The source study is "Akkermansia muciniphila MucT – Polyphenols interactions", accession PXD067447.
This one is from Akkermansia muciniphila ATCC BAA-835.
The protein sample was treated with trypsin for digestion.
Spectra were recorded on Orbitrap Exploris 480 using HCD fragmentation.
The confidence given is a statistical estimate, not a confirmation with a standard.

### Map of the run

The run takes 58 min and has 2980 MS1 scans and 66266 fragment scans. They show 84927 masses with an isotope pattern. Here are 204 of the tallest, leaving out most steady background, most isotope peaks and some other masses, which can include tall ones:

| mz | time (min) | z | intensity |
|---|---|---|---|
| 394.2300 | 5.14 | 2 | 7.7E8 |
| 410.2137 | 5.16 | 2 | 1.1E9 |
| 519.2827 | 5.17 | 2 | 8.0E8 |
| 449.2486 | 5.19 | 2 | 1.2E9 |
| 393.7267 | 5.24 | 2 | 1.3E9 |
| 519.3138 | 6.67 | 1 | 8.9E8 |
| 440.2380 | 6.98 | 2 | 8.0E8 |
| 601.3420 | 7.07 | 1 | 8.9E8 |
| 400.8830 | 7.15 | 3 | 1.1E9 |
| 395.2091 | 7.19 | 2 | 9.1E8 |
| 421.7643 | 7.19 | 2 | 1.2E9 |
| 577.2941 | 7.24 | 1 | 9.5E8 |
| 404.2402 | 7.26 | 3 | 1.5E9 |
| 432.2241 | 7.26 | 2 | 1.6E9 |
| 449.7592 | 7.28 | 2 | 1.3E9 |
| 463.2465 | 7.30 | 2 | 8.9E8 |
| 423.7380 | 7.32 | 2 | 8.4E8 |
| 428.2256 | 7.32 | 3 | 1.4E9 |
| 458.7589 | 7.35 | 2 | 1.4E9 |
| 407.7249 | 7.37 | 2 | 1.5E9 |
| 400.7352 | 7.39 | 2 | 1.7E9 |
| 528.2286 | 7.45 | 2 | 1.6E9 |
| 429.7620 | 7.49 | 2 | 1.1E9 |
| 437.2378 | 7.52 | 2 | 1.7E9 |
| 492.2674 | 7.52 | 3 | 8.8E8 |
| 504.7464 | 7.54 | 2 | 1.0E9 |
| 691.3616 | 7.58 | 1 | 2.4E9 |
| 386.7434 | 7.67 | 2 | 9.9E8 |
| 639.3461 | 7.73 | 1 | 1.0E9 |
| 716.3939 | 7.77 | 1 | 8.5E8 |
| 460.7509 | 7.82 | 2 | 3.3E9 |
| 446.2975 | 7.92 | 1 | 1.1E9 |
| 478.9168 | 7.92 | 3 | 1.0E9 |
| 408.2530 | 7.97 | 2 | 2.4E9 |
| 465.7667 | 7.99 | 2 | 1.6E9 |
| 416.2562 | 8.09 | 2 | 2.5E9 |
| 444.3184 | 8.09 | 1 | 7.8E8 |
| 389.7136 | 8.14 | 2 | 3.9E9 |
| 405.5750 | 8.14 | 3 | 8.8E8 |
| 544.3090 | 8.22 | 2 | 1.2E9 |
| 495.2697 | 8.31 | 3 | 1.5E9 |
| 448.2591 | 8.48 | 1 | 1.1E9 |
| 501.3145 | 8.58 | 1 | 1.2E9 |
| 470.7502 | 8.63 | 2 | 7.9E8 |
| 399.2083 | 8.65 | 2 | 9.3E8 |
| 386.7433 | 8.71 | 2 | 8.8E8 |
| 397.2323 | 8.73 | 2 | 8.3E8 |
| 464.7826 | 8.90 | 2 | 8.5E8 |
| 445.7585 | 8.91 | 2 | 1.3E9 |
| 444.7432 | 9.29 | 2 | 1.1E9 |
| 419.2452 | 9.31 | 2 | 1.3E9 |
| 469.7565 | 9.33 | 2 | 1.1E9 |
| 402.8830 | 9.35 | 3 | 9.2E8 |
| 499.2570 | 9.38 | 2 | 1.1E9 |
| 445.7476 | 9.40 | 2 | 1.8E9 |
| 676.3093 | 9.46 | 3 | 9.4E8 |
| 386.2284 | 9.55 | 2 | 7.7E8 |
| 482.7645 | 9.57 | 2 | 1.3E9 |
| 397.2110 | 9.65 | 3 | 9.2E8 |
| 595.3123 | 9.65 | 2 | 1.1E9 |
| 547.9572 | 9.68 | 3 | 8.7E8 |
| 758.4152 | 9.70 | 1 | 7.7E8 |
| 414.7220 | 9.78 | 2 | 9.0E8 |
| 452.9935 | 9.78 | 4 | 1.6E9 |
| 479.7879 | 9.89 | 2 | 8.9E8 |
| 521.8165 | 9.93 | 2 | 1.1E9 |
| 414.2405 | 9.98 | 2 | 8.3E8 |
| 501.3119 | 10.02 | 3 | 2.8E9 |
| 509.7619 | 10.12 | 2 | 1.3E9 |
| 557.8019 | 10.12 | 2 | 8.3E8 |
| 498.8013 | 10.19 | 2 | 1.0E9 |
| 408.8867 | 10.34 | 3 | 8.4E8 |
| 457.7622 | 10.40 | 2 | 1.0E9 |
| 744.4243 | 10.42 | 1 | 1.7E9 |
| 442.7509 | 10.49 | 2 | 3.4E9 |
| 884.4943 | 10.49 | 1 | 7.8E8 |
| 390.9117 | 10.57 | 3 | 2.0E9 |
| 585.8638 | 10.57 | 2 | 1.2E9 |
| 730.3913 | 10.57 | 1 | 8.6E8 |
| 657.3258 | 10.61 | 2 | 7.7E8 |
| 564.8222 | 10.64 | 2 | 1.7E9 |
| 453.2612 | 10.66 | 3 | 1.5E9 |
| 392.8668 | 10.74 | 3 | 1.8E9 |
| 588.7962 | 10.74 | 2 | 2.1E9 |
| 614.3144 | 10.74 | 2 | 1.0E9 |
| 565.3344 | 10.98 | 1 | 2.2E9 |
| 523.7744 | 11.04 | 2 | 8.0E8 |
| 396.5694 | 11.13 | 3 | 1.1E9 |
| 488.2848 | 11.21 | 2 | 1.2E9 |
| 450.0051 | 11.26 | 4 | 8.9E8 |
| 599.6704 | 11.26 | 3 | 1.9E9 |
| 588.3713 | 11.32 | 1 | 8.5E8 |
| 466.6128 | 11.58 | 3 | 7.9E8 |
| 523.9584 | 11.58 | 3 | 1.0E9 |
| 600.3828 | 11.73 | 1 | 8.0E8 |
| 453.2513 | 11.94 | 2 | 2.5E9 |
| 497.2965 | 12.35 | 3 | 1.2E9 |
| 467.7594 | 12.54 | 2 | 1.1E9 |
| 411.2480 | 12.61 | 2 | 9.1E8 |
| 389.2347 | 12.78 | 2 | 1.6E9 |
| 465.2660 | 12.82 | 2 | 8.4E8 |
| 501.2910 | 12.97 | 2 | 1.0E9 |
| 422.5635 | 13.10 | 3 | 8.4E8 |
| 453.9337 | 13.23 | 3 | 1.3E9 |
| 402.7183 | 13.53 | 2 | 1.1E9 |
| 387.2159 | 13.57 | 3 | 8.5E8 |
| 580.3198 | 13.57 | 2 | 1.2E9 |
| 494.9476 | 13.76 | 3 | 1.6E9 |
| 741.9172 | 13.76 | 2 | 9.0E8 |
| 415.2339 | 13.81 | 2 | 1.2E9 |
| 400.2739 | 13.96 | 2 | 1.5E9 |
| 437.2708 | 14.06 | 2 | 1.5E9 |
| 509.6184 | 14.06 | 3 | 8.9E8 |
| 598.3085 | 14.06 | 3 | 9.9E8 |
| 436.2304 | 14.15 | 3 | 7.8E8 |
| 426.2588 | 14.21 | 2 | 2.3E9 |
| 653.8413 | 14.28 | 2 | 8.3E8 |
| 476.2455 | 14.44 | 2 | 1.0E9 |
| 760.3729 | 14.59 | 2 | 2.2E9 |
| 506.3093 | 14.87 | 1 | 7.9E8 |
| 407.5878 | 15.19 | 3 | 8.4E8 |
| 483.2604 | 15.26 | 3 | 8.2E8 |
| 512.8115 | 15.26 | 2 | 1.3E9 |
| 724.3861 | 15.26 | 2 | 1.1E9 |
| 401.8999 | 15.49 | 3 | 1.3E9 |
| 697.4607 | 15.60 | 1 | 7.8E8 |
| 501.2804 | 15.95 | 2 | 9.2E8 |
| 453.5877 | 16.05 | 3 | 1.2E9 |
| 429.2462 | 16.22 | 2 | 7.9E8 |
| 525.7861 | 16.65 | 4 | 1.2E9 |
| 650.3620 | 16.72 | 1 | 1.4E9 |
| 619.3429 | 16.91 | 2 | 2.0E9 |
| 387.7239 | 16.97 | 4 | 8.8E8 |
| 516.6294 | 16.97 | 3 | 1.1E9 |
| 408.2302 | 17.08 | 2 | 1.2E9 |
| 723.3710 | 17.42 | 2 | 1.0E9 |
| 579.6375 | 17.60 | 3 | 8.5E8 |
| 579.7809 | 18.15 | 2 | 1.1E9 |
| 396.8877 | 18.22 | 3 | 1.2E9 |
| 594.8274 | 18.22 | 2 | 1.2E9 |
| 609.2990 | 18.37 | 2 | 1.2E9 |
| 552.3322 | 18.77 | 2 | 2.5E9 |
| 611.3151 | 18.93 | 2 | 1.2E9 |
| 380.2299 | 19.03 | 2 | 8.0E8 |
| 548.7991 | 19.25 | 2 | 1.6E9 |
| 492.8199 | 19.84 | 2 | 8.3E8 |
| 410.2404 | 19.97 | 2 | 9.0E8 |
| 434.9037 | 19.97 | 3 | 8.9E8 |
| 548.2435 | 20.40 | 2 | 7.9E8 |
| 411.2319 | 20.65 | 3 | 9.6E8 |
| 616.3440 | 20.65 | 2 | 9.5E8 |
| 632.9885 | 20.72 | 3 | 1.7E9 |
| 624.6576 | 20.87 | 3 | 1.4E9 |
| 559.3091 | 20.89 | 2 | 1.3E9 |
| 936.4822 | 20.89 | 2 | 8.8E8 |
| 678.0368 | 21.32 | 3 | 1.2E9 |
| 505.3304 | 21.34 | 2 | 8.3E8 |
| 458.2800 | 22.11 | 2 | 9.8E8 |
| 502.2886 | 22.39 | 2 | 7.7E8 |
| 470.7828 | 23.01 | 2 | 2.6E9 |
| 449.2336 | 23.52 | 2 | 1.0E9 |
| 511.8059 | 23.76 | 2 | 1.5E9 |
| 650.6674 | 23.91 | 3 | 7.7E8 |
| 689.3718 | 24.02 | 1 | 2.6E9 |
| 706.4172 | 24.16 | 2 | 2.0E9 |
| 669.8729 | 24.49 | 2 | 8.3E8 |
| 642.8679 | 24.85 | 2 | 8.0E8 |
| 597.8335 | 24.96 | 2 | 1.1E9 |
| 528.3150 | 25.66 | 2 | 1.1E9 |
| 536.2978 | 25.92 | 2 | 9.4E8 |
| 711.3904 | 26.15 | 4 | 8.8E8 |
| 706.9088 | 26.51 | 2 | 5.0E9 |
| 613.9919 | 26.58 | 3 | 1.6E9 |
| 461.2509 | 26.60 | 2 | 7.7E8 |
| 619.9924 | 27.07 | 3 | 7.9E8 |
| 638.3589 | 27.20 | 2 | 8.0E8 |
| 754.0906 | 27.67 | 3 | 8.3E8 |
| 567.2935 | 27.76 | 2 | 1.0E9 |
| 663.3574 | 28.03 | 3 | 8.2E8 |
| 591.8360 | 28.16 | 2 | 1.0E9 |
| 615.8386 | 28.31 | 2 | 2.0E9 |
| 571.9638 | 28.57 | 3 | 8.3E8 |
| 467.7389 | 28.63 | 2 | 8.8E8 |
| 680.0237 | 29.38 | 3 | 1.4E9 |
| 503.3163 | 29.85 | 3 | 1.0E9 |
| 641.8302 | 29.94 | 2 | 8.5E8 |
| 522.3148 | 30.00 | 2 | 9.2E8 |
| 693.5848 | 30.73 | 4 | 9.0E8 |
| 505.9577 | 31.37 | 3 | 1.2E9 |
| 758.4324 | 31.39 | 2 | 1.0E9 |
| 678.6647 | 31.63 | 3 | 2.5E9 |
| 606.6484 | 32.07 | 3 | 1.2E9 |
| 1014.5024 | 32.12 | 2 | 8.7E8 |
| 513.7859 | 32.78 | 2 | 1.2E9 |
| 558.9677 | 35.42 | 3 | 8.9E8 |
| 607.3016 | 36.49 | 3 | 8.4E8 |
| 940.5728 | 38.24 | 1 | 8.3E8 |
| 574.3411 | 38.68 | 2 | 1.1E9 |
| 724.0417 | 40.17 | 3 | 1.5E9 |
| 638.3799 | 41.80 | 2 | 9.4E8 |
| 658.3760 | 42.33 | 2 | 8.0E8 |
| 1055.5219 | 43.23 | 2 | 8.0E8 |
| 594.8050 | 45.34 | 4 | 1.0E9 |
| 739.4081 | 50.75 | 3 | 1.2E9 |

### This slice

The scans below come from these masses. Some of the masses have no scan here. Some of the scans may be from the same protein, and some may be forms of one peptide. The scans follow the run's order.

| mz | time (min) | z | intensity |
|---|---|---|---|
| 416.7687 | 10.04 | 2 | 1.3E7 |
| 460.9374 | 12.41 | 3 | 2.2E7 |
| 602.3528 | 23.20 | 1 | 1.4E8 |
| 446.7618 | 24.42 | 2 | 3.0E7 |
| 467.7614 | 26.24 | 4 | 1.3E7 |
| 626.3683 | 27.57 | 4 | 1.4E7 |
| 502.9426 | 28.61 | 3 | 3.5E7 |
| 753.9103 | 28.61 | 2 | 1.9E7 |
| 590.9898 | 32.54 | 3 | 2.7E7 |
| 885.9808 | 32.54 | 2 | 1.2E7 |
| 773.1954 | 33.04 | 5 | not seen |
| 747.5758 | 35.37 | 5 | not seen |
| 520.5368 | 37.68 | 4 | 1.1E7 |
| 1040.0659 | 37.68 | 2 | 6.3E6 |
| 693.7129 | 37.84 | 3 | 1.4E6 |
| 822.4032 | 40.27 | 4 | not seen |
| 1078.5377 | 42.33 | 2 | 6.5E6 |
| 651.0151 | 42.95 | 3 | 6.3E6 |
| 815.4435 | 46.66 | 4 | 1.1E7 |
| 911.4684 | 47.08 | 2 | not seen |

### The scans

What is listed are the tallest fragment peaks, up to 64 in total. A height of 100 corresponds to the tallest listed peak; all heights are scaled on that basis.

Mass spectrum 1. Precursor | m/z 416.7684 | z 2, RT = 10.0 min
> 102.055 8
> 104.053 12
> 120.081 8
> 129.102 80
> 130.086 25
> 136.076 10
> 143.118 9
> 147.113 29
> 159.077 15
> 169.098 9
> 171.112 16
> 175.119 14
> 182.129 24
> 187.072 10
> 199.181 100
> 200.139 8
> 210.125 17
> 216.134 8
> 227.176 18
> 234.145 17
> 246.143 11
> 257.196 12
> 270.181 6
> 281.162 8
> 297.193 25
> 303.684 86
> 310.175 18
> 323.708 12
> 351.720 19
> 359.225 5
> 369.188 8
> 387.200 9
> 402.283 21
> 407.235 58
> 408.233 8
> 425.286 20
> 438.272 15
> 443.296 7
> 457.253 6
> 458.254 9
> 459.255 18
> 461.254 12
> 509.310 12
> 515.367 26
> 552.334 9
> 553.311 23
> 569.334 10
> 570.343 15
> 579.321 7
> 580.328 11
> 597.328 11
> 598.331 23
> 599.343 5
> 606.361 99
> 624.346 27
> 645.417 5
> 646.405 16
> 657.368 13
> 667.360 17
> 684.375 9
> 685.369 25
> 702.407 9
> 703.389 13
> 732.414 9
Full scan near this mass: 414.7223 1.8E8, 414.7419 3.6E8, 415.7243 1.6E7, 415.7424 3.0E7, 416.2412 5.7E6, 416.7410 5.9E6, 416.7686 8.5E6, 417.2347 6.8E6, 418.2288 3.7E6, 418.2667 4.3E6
Fragment annotation: [(136.08, "Imm-Y"), (199.18, "a2"), (227.18, "b2"), (297.19, "internal PAK"), (303.68, "y5++"), (310.18, "y2"), (425.29, "internal PAKK"), (438.27, "y3"), (509.31, "y4"), (606.36, "y5")]
Plausible peptides:
#1 LIPAKKY, very likely
Source protein: Lipolytic protein G-D-S-L family (Amuc_0455, B2UNI1)

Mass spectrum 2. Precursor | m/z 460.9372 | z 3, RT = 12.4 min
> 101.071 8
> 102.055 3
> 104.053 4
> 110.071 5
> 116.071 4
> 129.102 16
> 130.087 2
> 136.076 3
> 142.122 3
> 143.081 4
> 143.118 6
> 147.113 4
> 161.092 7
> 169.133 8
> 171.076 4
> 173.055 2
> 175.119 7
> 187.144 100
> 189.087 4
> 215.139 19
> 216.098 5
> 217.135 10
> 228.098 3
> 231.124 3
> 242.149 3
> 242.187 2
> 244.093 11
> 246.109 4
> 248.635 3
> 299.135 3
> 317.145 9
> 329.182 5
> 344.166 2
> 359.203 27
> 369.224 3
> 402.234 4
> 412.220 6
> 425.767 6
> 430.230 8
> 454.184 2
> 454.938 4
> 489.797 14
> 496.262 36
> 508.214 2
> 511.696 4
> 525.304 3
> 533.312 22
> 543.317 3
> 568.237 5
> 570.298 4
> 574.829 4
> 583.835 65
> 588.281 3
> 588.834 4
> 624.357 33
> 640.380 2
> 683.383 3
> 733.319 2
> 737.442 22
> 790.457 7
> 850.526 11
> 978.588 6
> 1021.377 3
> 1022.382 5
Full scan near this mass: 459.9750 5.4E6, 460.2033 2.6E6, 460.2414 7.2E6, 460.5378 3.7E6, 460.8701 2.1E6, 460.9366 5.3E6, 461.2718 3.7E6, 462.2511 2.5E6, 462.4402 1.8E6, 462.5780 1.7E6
Fragment annotation: [(110.07, "Imm-H"), (161.09, "internal TS-CO"), (171.08, "internal TS-H2O"), (175.12, "y1"), (187.14, "a2"), (189.09, "internal TS"), (215.14, "b2"), (216.10, "internal SGA"), (228.10, "internal TSG-H2O"), (242.15, "internal GAL"), (242.19, "internal IK"), (246.11, "internal TSG"), (248.64, "y4++"), (317.15, "internal TSGA"), (329.18, "internal SGAL"), (359.20, "y3"), (369.22, "y6++"), (425.77, "y7++"), (489.80, "y9++"), (496.26, "y4"), (533.31, "y10++"), (574.83, "y11-H2O++"), (583.84, "y11++"), (624.36, "y5"), (640.38, "y12++"), (737.44, "y6"), (850.53, "y7"), (978.59, "y9")]
Plausible peptides:
#1 TLTSGALIKHPSR, near certain
Source protein: Chorismate binding-like protein (Amuc_1871, B2UN74)

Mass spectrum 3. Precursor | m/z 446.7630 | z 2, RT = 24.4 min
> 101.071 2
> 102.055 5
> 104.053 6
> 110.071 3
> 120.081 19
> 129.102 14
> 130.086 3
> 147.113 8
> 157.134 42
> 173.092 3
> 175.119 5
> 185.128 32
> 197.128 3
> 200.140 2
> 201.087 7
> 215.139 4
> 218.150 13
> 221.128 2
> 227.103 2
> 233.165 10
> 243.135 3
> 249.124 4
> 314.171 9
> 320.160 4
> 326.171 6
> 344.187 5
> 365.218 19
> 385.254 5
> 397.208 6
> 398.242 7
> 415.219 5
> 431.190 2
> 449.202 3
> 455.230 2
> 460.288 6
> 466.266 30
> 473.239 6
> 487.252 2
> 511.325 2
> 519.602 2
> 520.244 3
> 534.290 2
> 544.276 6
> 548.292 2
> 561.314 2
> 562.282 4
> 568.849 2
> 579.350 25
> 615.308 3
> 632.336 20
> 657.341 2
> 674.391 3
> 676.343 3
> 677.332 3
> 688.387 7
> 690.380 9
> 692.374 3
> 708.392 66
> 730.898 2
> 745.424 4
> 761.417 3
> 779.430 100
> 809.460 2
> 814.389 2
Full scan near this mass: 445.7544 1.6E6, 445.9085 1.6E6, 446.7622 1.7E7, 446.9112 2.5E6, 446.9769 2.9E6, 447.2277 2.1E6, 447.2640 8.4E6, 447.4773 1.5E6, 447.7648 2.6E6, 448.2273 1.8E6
Fragment annotation: [(102.06, "Imm-E"), (120.08, "Imm-F"), (129.10, "y1-H2O"), (130.09, "y1-NH3"), (147.11, "y1"), (157.13, "a2"), (173.09, "internal AE-CO"), (185.13, "b2"), (197.13, "internal IT-H2O"), (200.14, "y2-H2O"), (201.09, "internal AE"), (215.14, "internal IT"), (218.15, "y2"), (221.13, "internal TF-CO"), (243.14, "internal EI"), (249.12, "internal TF"), (314.17, "b3"), (320.16, "internal TFA"), (365.22, "y3"), (415.22, "internal AEIT"), (466.27, "y4"), (579.35, "y5"), (690.38, "y6-H2O"), (708.39, "y6"), (761.42, "y7-H2O"), (779.43, "y7")]
Plausible peptides:
#1 IAEITFAK, near certain
Source protein: Lipolytic protein G-D-S-L family (Amuc_0455, B2UNI1)

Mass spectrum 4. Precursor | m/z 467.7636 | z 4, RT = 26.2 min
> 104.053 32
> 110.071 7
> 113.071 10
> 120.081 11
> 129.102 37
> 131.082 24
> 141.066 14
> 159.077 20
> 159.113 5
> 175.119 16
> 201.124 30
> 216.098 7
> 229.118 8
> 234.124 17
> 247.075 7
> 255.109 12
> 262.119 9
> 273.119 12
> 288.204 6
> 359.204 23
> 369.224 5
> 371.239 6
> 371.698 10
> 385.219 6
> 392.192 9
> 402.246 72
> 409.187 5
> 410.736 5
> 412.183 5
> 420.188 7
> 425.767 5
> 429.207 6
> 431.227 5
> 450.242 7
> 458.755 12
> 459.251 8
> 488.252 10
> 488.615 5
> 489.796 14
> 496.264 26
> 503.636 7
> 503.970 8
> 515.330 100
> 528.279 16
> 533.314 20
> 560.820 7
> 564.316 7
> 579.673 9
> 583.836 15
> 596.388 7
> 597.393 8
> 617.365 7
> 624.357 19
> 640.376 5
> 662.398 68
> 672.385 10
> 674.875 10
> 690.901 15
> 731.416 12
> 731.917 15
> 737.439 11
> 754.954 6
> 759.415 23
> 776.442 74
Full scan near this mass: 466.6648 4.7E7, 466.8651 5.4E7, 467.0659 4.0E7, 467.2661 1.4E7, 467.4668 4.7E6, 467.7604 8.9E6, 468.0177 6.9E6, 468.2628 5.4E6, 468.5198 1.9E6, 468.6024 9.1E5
Compared with scan 2, this peptide measures about 487.24 Da heavier. Shared peaks include scan 2's y5, y6, y6++, y7++, y9++, y10++, y11++ and y12++.
Fragment annotation: [(104.05, "Imm-M"), (110.07, "Imm-H"), (175.12, "y1"), (216.10, "internal SGA"), (247.08, "b2"), (359.20, "y3"), (369.22, "y6++"), (425.77, "y7++"), (488.25, "b4"), (489.80, "y9++"), (496.26, "y4"), (503.64, "y14+++"), (503.97, "y14+++ iso1"), (533.31, "y10++"), (579.67, "y16+++"), (583.84, "y11++"), (624.36, "y5"), (640.38, "y12++"), (690.90, "y13++"), (737.44, "y6"), (754.95, "y14++")]
Plausible peptides:
#1 MDIKTLTSGALIKHPSR, very likely
Source protein: Chorismate binding-like protein (Amuc_1871, B2UN74)
Likely co-fragmented peptide: KGENVIDILDLHEKEPKPVR (5+, m/z 466.66): y3 371.24, b4 429.21, b5 528.28, y5 596.39

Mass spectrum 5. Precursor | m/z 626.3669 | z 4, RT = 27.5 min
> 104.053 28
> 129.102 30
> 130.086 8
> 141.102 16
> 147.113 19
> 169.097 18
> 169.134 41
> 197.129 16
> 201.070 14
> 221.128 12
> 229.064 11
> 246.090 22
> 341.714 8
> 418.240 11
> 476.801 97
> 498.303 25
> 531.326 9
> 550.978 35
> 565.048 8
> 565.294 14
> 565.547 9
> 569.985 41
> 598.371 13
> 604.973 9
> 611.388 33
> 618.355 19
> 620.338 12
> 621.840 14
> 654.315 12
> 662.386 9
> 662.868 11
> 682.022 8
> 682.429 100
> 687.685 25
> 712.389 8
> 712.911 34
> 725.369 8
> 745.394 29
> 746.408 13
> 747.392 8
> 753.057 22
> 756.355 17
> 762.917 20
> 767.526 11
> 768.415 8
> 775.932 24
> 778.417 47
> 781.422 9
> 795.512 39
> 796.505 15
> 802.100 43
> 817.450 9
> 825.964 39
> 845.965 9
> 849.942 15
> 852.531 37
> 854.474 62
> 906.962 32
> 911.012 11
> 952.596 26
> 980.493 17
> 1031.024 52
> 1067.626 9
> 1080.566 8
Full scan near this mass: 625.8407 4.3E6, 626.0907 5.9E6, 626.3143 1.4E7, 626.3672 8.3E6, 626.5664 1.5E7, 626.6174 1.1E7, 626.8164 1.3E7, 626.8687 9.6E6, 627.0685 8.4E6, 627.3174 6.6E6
Fragment annotation: [(129.10, "y1-H2O"), (130.09, "y1-NH3"), (147.11, "y1"), (341.71, "b6++"), (476.80, "y8++"), (498.30, "b4"), (550.98, "y14+++"), (569.99, "y15+++"), (611.39, "b5"), (662.39, "y11++"), (682.43, "b6"), (712.91, "y12++"), (775.93, "b14++"), (795.51, "b7"), (817.45, "y14-NH3++"), (825.96, "y14++"), (845.97, "y15-NH3++"), (852.53, "b8"), (854.47, "y15++"), (911.01, "y16++"), (952.60, "y8"), (1067.63, "y9")]
Plausible peptides:
#1 DRLIIAIGPETQKDPTRPLQIK, near certain
Source protein: Lipolytic protein G-D-S-L family (Amuc_0455, B2UNI1)

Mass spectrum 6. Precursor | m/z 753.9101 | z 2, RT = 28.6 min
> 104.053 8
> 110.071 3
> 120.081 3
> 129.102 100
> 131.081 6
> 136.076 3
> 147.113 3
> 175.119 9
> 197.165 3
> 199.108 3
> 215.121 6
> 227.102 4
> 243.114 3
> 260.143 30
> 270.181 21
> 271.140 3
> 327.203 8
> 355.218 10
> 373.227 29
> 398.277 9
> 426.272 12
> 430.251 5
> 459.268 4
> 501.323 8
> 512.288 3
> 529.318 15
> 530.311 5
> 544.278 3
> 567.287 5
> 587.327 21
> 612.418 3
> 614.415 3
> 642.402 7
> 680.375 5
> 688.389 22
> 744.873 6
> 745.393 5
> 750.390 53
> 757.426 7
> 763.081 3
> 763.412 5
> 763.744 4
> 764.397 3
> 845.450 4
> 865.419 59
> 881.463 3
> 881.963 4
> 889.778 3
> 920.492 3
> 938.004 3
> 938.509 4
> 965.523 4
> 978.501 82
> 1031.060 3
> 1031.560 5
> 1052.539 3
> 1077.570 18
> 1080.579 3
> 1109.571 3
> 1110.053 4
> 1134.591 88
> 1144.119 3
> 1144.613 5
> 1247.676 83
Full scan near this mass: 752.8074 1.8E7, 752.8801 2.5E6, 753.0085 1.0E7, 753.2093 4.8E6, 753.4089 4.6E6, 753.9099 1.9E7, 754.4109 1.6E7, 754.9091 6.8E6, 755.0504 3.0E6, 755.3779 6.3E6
Fragment annotation: [(104.05, "Imm-M"), (136.08, "Imm-Y"), (175.12, "y1"), (243.11, "b2-NH3"), (260.14, "b2"), (270.18, "internal LGV"), (355.22, "b3-H2O"), (373.23, "b3"), (398.28, "internal KLGV"), (430.25, "b4"), (459.27, "y4"), (501.32, "a5"), (512.29, "b5-NH3"), (529.32, "b5"), (530.31, "y5"), (587.33, "y6"), (642.40, "b6"), (688.39, "y13++"), (745.39, "p-NH3++"), (750.39, "y7"), (757.43, "b7"), (865.42, "y8"), (920.49, "b8"), (978.50, "y9"), (1077.57, "y10"), (1134.59, "y11"), (1247.68, "y12")]
Plausible peptides:
#1 MKLGVIDYGAGNLR, near certain
Source protein: Imidazole glycerol phosphate synthase subunit HisH (hisH, B2UL24)

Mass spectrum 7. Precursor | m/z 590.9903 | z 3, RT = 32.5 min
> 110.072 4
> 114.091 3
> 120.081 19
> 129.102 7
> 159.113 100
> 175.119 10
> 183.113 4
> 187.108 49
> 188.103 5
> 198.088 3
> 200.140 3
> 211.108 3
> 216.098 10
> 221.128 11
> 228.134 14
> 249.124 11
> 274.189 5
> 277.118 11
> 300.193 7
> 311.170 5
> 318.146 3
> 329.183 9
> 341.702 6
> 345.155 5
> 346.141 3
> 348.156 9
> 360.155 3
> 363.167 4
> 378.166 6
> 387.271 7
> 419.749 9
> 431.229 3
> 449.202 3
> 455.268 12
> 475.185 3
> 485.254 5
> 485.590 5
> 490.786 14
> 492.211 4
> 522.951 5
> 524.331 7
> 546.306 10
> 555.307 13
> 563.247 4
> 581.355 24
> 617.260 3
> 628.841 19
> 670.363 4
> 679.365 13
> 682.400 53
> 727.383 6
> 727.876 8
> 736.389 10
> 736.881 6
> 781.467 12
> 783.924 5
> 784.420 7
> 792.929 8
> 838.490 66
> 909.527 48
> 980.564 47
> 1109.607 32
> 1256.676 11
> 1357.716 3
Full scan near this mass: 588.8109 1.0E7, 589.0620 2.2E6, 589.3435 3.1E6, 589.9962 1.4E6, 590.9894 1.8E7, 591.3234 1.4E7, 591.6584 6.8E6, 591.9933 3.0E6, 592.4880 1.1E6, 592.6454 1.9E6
Fragment annotation: [(110.07, "Imm-H"), (120.08, "Imm-F"), (159.11, "a2"), (175.12, "y1"), (187.11, "b2"), (188.10, "internal NT-CO"), (198.09, "internal NT-H2O"), (200.14, "internal LN-CO"), (216.10, "internal NT"), (221.13, "internal TF-CO"), (228.13, "internal LN"), (249.12, "internal TF"), (274.19, "y2"), (277.12, "internal FE"), (300.19, "b3"), (311.17, "internal LNT-H2O"), (329.18, "internal LNT"), (341.70, "y6++"), (345.16, "internal NTF-H2O"), (348.16, "internal FEA"), (360.16, "internal TFE-H2O"), (363.17, "internal NTF"), (378.17, "internal TFE"), (387.27, "y3"), (419.75, "y8++"), (449.20, "internal TFEA"), (455.27, "y9++"), (490.79, "y10++"), (492.21, "internal NTFE"), (524.33, "y4"), (546.31, "y11-H2O++"), (555.31, "y11++"), (581.36, "y5"), (628.84, "y12++"), (670.36, "y13-H2O++"), (679.37, "y13++"), (682.40, "y6"), (727.38, "y14-H2O++"), (727.88, "y14-NH3++"), (736.39, "y14++"), (781.47, "y7"), (783.92, "y15-H2O++"), (784.42, "y15-NH3++"), (792.93, "y15++"), (838.49, "y8"), (909.53, "y9"), (980.56, "y10"), (1109.61, "y11"), (1256.68, "y12"), (1357.72, "y13")]
Plausible peptides:
#1 SVLNTFEAAGVTGHLVR, near certain
Source protein: Imidazole glycerol phosphate synthase subunit HisH (hisH, B2UL24)

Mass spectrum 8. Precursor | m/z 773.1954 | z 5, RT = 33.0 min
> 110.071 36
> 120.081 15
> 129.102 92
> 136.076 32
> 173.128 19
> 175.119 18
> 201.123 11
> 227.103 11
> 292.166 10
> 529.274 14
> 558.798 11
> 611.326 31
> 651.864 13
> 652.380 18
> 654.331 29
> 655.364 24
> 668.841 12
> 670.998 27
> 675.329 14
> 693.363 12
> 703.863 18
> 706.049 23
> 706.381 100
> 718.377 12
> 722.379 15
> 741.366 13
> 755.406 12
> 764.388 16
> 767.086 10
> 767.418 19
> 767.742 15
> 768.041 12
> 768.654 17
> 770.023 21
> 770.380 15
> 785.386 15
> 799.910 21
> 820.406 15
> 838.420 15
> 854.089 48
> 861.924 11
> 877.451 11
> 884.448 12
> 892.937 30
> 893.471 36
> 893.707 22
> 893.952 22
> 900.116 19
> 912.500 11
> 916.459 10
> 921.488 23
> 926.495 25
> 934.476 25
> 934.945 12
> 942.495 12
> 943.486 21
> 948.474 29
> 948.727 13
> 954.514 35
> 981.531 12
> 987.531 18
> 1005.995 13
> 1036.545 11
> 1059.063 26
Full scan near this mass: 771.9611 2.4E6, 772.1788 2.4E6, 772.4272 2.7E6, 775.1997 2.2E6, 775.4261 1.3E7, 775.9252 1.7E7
Fragment annotation: [(110.07, "Imm-H"), (120.08, "Imm-F"), (136.08, "Imm-Y"), (175.12, "y1"), (292.17, "b2"), (611.33, "y11++"), (651.86, "b11++"), (668.84, "y12++"), (671.00, "y17+++"), (693.36, "b18+++"), (718.38, "y13++"), (799.91, "y14++"), (854.09, "y22+++"), (900.12, "b23+++"), (926.50, "b16++"), (1006.00, "y17++")]
Plausible peptides:
#1 KYKVSLFDALHPLSDHPEWYVDGLHPTEQGARR, very likely
Source protein: Lipolytic protein G-D-S-L family (Amuc_0455, B2UNI1)

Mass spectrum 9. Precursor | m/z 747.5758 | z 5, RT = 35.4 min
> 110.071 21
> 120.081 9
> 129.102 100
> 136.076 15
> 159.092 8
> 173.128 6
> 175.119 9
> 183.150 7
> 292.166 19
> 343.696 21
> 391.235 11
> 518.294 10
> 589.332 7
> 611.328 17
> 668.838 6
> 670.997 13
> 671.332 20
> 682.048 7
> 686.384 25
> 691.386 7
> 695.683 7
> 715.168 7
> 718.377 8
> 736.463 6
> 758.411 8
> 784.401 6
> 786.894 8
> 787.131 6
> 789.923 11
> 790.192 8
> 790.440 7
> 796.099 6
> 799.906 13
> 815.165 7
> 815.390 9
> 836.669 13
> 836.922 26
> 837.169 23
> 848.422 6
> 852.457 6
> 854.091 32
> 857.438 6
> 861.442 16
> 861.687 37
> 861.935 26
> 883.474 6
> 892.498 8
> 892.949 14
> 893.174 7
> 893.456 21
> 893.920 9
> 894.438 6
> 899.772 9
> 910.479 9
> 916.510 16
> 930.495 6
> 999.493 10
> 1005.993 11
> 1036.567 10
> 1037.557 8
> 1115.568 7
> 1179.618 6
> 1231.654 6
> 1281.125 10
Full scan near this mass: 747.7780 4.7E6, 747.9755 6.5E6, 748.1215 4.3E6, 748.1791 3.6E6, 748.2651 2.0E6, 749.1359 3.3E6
Against scan 8, the neutral mass is about 128.10 Da lighter. Recurring here: that scan's y1, y11++, y12++, y13++, y14++, y17++, y17+++ and y22+++.
Fragment annotation: [(110.07, "Imm-H"), (120.08, "Imm-F"), (136.08, "Imm-Y"), (159.09, "Imm-W"), (175.12, "y1"), (292.17, "b2"), (391.24, "b3"), (611.33, "y11++"), (668.84, "y12++"), (671.00, "y17+++"), (671.33, "y17+++ iso1"), (718.38, "y13++"), (799.91, "y14++"), (854.09, "y22+++"), (892.95, "y15++"), (893.46, "y15++ iso1"), (899.77, "y23+++"), (999.49, "y26+++"), (1005.99, "y17++"), (1037.56, "b9")]
Plausible peptides:
#1 YKVSLFDALHPLSDHPEWYVDGLHPTEQGARR, very likely
Source protein: Lipolytic protein G-D-S-L family (Amuc_0455, B2UNI1)

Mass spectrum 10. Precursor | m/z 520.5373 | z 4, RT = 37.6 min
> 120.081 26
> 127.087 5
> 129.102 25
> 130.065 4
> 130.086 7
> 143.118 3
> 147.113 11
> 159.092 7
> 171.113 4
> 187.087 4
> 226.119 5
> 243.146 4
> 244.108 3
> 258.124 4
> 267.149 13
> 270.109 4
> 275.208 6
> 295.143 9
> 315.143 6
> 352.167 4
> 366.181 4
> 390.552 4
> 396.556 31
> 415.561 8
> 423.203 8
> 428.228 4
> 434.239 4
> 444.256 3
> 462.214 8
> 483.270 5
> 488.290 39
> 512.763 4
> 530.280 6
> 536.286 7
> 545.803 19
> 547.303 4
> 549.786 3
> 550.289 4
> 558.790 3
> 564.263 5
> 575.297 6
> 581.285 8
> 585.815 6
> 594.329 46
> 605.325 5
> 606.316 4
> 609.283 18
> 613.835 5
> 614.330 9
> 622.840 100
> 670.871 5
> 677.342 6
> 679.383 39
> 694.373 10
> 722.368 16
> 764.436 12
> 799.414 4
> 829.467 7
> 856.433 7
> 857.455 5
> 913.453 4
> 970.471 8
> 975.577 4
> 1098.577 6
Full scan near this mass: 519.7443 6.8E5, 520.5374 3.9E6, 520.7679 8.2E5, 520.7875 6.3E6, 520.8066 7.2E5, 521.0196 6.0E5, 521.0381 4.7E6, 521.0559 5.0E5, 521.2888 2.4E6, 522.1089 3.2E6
Fragment annotation: [(120.08, "Imm-F"), (129.10, "y1-H2O"), (130.09, "y1-NH3"), (143.12, "internal GL-CO"), (147.11, "y1"), (159.09, "Imm-W"), (171.11, "internal GL"), (243.15, "internal NK"), (244.11, "internal WG"), (258.12, "internal AW"), (267.15, "a2"), (270.11, "internal GPD"), (275.21, "y2"), (295.14, "b2"), (315.14, "internal AWG"), (366.18, "b3"), (396.56, "y10+++"), (415.56, "y11+++"), (428.23, "internal AWGL"), (462.21, "internal FAWG"), (488.29, "y8++"), (545.80, "y9++"), (581.29, "a5"), (585.82, "y10-NH3++"), (594.33, "y10++"), (609.28, "b5"), (613.84, "y11-H2O++"), (614.33, "y11-NH3++"), (622.84, "y11++"), (670.87, "y12-NH3++"), (679.38, "y12++"), (694.37, "a6"), (722.37, "b6"), (764.44, "y14++"), (975.58, "y8")]
Plausible peptides:
#1 FFAWGLLGPDYRGPLNKK, near certain
Source protein: Lipolytic protein G-D-S-L family (Amuc_0455, B2UNI1)

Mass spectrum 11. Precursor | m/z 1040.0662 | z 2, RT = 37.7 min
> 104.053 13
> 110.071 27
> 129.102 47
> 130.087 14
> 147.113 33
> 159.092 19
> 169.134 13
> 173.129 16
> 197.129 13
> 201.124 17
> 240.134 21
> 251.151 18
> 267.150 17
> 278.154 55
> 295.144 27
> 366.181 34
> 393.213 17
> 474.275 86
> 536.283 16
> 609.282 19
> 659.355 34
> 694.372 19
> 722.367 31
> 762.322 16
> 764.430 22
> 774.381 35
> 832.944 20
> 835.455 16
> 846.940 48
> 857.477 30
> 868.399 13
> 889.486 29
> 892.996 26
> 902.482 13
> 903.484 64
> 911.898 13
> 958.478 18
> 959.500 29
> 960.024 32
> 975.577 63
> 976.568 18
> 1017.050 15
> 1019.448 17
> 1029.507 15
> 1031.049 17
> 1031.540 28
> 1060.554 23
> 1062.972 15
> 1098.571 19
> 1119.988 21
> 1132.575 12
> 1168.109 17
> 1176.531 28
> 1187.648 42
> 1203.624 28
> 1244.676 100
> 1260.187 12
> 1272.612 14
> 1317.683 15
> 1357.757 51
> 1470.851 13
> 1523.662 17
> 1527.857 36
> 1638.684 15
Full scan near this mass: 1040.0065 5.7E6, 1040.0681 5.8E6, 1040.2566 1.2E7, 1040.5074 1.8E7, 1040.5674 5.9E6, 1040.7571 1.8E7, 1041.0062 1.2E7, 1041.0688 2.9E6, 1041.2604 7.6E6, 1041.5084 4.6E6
Same neutral mass as scan 10, at another charge and at about the same time. Shared peaks include scan 10's b2, b3, b5, b6, y1, y8 and y14++.
Fragment annotation: [(129.10, "y1-H2O"), (130.09, "y1-NH3"), (147.11, "y1"), (159.09, "Imm-W"), (267.15, "a2"), (295.14, "b2"), (366.18, "b3"), (609.28, "b5"), (694.37, "a6"), (722.37, "b6"), (764.43, "y14++"), (835.46, "b7"), (857.48, "y15++"), (893.00, "y16++"), (975.58, "y8"), (1031.05, "p-H2O++"), (1031.54, "p-NH3++"), (1187.65, "y10"), (1244.68, "y11"), (1357.76, "y12"), (1470.85, "y13"), (1527.86, "y14")]
Plausible peptides:
#1 FFAWGLLGPDYRGPLNKK, near certain
Source protein: Lipolytic protein G-D-S-L family (Amuc_0455, B2UNI1)

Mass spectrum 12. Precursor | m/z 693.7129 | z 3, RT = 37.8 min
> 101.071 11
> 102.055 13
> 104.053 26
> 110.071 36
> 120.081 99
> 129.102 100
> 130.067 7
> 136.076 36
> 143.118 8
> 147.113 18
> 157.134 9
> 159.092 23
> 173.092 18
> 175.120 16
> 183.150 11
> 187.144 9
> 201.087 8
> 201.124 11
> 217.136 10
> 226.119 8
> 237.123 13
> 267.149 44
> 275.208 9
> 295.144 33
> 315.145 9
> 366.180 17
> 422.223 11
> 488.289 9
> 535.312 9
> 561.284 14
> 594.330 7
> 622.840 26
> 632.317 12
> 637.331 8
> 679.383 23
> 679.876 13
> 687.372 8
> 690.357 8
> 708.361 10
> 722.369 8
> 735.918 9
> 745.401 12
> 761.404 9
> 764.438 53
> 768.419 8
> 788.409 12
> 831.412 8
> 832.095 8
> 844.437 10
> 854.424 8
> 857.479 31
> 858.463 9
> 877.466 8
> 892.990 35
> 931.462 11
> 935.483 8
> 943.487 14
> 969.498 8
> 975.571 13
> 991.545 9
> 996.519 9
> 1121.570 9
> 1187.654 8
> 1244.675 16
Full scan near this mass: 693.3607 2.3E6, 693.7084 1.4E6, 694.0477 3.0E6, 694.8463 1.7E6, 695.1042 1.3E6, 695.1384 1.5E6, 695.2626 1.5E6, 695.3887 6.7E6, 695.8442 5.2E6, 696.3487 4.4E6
Same neutral mass as scan 11, at another charge and at about the same time. The peaks in common include scan 11's b6, y1, y8, y10, y11, y14++, y15++ and y16++.
Fragment annotation: [(120.08, "Imm-F"), (129.10, "y1-H2O"), (136.08, "Imm-Y"), (147.11, "y1"), (159.09, "Imm-W"), (267.15, "a2"), (275.21, "y2"), (295.14, "b2"), (315.15, "internal AWG"), (366.18, "b3"), (488.29, "y8++"), (594.33, "y10++"), (622.84, "y11++"), (679.38, "y12++"), (722.37, "b6"), (735.92, "y13++"), (764.44, "y14++"), (857.48, "y15++"), (892.99, "y16++"), (975.57, "y8"), (1187.65, "y10"), (1244.68, "y11")]
Plausible peptides:
#1 FFAWGLLGPDYRGPLNKK, near certain
Source protein: Lipolytic protein G-D-S-L family (Amuc_0455, B2UNI1)

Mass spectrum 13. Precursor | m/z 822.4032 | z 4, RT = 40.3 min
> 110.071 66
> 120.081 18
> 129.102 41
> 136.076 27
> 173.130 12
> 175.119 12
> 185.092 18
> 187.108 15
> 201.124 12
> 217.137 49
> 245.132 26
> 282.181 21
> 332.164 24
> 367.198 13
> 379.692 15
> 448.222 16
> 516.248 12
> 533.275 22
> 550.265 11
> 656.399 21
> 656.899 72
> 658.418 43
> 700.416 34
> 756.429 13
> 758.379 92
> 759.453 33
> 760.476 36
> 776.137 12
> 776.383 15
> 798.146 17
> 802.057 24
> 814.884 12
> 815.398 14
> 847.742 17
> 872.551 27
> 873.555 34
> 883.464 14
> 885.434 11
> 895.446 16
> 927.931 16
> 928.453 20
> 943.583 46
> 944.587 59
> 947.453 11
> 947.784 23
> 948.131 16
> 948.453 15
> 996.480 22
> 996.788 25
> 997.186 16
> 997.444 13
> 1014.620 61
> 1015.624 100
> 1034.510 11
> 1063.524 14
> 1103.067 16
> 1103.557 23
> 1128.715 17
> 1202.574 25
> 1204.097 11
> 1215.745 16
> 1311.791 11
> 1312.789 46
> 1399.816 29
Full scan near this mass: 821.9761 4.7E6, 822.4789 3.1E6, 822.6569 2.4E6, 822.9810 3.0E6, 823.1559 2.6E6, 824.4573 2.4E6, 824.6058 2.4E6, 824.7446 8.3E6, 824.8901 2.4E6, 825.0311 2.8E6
Fragment annotation: [(110.07, "Imm-H"), (120.08, "Imm-F"), (136.08, "Imm-Y"), (175.12, "y1"), (187.11, "b2"), (282.18, "b3-H2O"), (379.69, "y7++"), (448.22, "y8++"), (533.28, "y10++"), (550.27, "internal PLSDH"), (758.38, "y7"), (802.06, "y21+++"), (814.88, "y14++"), (847.74, "y22+++"), (883.46, "b8"), (885.43, "y23+++"), (895.45, "y8"), (927.93, "y16++"), (947.45, "y25+++"), (947.78, "y25+++ iso1"), (996.48, "y17++"), (1202.57, "y21++")]
Plausible peptides:
#1 VSLFDALHPLSDHPEWYVDGLHPTEQGAR, very likely
Source protein: Lipolytic protein G-D-S-L family (Amuc_0455, B2UNI1)

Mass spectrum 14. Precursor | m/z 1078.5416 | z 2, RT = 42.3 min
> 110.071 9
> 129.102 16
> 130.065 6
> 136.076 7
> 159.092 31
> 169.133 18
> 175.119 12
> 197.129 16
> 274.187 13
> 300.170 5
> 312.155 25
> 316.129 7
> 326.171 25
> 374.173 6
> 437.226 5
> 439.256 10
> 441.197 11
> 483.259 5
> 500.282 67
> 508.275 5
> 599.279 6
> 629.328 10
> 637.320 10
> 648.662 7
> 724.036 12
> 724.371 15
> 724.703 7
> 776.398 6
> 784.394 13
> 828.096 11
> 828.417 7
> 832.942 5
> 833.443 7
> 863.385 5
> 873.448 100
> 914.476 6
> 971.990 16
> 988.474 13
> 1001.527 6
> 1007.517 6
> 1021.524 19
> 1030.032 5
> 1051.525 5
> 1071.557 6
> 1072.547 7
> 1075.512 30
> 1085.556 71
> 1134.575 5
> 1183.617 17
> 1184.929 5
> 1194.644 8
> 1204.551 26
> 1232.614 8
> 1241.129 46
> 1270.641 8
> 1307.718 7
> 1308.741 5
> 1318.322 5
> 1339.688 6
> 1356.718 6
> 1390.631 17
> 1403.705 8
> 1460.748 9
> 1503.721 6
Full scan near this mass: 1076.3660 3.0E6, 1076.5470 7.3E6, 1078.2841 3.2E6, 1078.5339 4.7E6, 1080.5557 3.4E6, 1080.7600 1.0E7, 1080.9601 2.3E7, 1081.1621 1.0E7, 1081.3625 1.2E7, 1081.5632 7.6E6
Fragment annotation: -
Plausible peptides: none found

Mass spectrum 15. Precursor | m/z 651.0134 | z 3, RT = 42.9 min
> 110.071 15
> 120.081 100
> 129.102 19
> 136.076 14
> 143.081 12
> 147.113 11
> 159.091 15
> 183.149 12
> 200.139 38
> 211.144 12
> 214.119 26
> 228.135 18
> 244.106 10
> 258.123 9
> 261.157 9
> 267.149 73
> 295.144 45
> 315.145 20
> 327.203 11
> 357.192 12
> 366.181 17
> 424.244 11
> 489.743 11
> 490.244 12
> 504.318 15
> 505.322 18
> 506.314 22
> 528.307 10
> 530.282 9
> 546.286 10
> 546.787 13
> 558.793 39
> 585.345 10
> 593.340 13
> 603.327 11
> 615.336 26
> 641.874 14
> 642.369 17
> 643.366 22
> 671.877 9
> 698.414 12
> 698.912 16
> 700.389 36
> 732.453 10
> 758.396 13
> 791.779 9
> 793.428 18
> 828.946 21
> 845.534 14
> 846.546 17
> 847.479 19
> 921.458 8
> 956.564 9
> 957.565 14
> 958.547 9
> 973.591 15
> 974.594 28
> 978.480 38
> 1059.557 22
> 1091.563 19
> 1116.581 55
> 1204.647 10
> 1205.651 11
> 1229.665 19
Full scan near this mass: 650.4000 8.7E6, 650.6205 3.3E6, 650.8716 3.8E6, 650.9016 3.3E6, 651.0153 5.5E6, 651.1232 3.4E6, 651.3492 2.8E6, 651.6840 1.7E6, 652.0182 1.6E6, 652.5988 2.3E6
Compared with scan 12, this peptide measures about 128.10 Da lighter. Shared peaks include scan 12's b2, b3 and y1. Shifted by that mass, divided by the ion's charge: that scan's y8 to 847.48 (y7 here), y8++ to 424.24 (y7++ here), y10 to 1059.56 (y9 here), y10++ to 530.28 (y9++ here), y11 to 1116.58 (y10 here).
Fragment annotation: [(120.08, "Imm-F"), (129.10, "y1-H2O"), (136.08, "Imm-Y"), (147.11, "y1"), (159.09, "Imm-W"), (183.15, "internal PL-CO"), (211.14, "internal PL"), (244.11, "internal WG"), (258.12, "internal AW"), (261.16, "y2"), (267.15, "a2"), (295.14, "b2"), (315.15, "internal AWG"), (357.19, "internal WGL"), (366.18, "b3"), (424.24, "y7++"), (530.28, "y9++"), (558.79, "y10++"), (615.34, "y11++"), (671.88, "y12++"), (700.39, "y13++"), (793.43, "y14++"), (828.95, "y15++"), (847.48, "y7"), (1059.56, "y9"), (1116.58, "y10"), (1229.67, "y11")]
Plausible peptides:
#1 FFAWGLLGPDYRGPLNK, near certain
Source protein: Lipolytic protein G-D-S-L family (Amuc_0455, B2UNI1)
Likely co-fragmented peptide: NLVKRLQGFEPILLGYDHFLAR (4+, m/z 650.62): b2 228.14, b3 327.20, y5 643.37, y6 758.40, y7 921.46, y8 978.48, y9 1091.56, y10 1204.65

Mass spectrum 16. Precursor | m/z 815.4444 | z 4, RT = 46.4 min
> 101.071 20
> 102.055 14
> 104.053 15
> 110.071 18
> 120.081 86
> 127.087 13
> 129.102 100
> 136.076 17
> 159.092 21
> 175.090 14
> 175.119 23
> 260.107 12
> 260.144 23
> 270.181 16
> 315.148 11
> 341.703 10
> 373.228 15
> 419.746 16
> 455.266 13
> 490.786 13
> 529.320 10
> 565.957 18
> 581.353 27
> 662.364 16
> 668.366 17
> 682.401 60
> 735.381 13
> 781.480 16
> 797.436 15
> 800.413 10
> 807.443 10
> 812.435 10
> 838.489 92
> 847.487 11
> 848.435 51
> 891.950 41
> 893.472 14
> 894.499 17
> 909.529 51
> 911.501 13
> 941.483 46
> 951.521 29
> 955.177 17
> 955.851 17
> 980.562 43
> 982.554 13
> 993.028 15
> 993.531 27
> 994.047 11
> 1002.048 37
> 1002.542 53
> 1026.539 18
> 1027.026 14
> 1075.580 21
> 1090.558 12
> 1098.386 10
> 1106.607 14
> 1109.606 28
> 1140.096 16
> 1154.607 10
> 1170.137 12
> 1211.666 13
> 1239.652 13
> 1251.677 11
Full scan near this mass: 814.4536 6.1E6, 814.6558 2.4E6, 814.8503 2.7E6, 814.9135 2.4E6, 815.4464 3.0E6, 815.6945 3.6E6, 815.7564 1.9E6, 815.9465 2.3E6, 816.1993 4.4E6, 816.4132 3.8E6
Compared with scan 7, the neutral mass is about 1487.80 Da heavier. Recurring here: scan 7's y7, y8, y8++, y9, y9++, y10, y10++ and y11.
Fragment annotation: [(102.06, "Imm-E"), (104.05, "Imm-M"), (110.07, "Imm-H"), (120.08, "Imm-F"), (136.08, "Imm-Y"), (175.12, "y1"), (260.14, "b2"), (270.18, "internal LGV"), (341.70, "y6++"), (373.23, "b3"), (419.75, "y8++"), (455.27, "y9++"), (490.79, "y10++"), (529.32, "b5"), (581.35, "y5"), (668.37, "b19+++"), (682.40, "y6"), (781.48, "y7"), (838.49, "y8"), (893.47, "b26+++"), (894.50, "b17++"), (909.53, "y9"), (951.52, "b18++"), (980.56, "y10"), (993.03, "b19-H2O++"), (993.53, "b19-NH3++"), (1002.05, "b19++"), (1002.54, "b19++ iso1"), (1075.58, "b20++"), (1109.61, "y11"), (1140.10, "b21++"), (1170.14, "y23++"), (1239.65, "b24++"), (1251.68, "y24++")]
Plausible peptides:
#1 MKLGVIDYGAGNLRSVLNTFEAAGVTGHLVR, near certain
Source protein: Imidazole glycerol phosphate synthase subunit HisH (hisH, B2UL24)

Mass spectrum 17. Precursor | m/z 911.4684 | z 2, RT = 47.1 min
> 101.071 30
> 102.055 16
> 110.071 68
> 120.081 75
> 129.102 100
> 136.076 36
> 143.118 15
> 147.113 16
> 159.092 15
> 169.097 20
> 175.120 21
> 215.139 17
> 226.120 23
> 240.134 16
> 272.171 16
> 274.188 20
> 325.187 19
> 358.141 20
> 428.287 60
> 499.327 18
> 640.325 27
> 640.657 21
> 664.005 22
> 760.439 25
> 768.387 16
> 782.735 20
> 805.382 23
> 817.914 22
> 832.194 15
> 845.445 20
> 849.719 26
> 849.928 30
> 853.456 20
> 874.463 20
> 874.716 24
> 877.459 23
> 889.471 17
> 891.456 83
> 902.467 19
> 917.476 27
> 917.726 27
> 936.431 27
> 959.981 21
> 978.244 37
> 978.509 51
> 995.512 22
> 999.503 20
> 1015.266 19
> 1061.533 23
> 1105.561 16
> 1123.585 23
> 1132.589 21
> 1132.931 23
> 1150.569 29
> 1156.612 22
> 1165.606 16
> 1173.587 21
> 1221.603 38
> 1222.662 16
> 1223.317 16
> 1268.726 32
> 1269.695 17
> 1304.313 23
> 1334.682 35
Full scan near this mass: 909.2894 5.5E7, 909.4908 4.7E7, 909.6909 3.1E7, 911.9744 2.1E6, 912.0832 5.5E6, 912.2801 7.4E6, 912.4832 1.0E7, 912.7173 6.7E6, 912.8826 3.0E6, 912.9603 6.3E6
Fragment annotation: [(101.07, "Imm-Q"), (120.08, "Imm-F"), (136.08, "Imm-Y"), (175.12, "y1"), (274.19, "y2"), (805.38, "y7"), (902.47, "p-H2O++"), (936.43, "y8"), (1150.57, "y10"), (1221.60, "y11"), (1334.68, "y12")]
Plausible peptides:
#1 YPQVLATLMGPDFDVR, very likely
Source protein: Lipolytic protein G-D-S-L family (Amuc_0455, B2UNI1)

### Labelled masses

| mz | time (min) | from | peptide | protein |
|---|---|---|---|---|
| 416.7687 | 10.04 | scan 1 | LIPAKKY | Lipolytic protein G-D-S-L family (B2UNI1) |
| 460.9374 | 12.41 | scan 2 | TLTSGALIKHPSR | Chorismate binding-like protein (B2UN74) |
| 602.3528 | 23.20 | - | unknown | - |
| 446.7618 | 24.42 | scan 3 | IAEITFAK | Lipolytic protein G-D-S-L family (B2UNI1) |
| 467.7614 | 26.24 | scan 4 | MDIKTLTSGALIKHPSR | Chorismate binding-like protein (B2UN74) |
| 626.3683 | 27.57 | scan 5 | DRLIIAIGPETQKDPTRPLQIK | Lipolytic protein G-D-S-L family (B2UNI1) |
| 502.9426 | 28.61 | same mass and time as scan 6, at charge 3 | MKLGVIDYGAGNLR | hisH |
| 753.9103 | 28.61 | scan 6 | MKLGVIDYGAGNLR | hisH |
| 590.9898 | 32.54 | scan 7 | SVLNTFEAAGVTGHLVR | hisH |
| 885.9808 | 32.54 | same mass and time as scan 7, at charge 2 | SVLNTFEAAGVTGHLVR | hisH |
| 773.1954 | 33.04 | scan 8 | KYKVSLFDALHPLSDHPEWYVDGLHPTEQGARR | Lipolytic protein G-D-S-L family (B2UNI1) |
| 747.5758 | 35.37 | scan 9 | YKVSLFDALHPLSDHPEWYVDGLHPTEQGARR | Lipolytic protein G-D-S-L family (B2UNI1) |
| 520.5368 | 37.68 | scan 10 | FFAWGLLGPDYRGPLNKK | Lipolytic protein G-D-S-L family (B2UNI1) |
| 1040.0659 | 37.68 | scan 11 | FFAWGLLGPDYRGPLNKK | Lipolytic protein G-D-S-L family (B2UNI1) |
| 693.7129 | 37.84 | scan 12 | FFAWGLLGPDYRGPLNKK | Lipolytic protein G-D-S-L family (B2UNI1) |
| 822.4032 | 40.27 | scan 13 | VSLFDALHPLSDHPEWYVDGLHPTEQGAR | Lipolytic protein G-D-S-L family (B2UNI1) |
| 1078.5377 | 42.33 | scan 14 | unknown | - |
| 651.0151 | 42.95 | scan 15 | FFAWGLLGPDYRGPLNK | Lipolytic protein G-D-S-L family (B2UNI1) |
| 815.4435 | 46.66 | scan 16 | MKLGVIDYGAGNLRSVLNTFEAAGVTGHLVR | hisH |
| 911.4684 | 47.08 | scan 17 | YPQVLATLMGPDFDVR | Lipolytic protein G-D-S-L family (B2UNI1) |

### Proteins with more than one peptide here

- Scans 1, 3, 5, 8, 9, 10, 11, 12, 13, 15 and 17: 9 peptides of Lipolytic protein G-D-S-L family (Amuc_0455, B2UNI1). These scans cover residues 47-62, 137-154, 191-231, 288-309 and 319-325 of its 325 residues.
- Scans 2 and 4: 2 peptides of Chorismate binding-like protein (Amuc_1871, B2UN74). These scans cover residues 1-17 of its 337 residues.
- Scans 6, 7 and 16: 3 peptides of Imidazole glycerol phosphate synthase subunit HisH (hisH, B2UL24). These scans cover residues 1-31 of its 202 residues.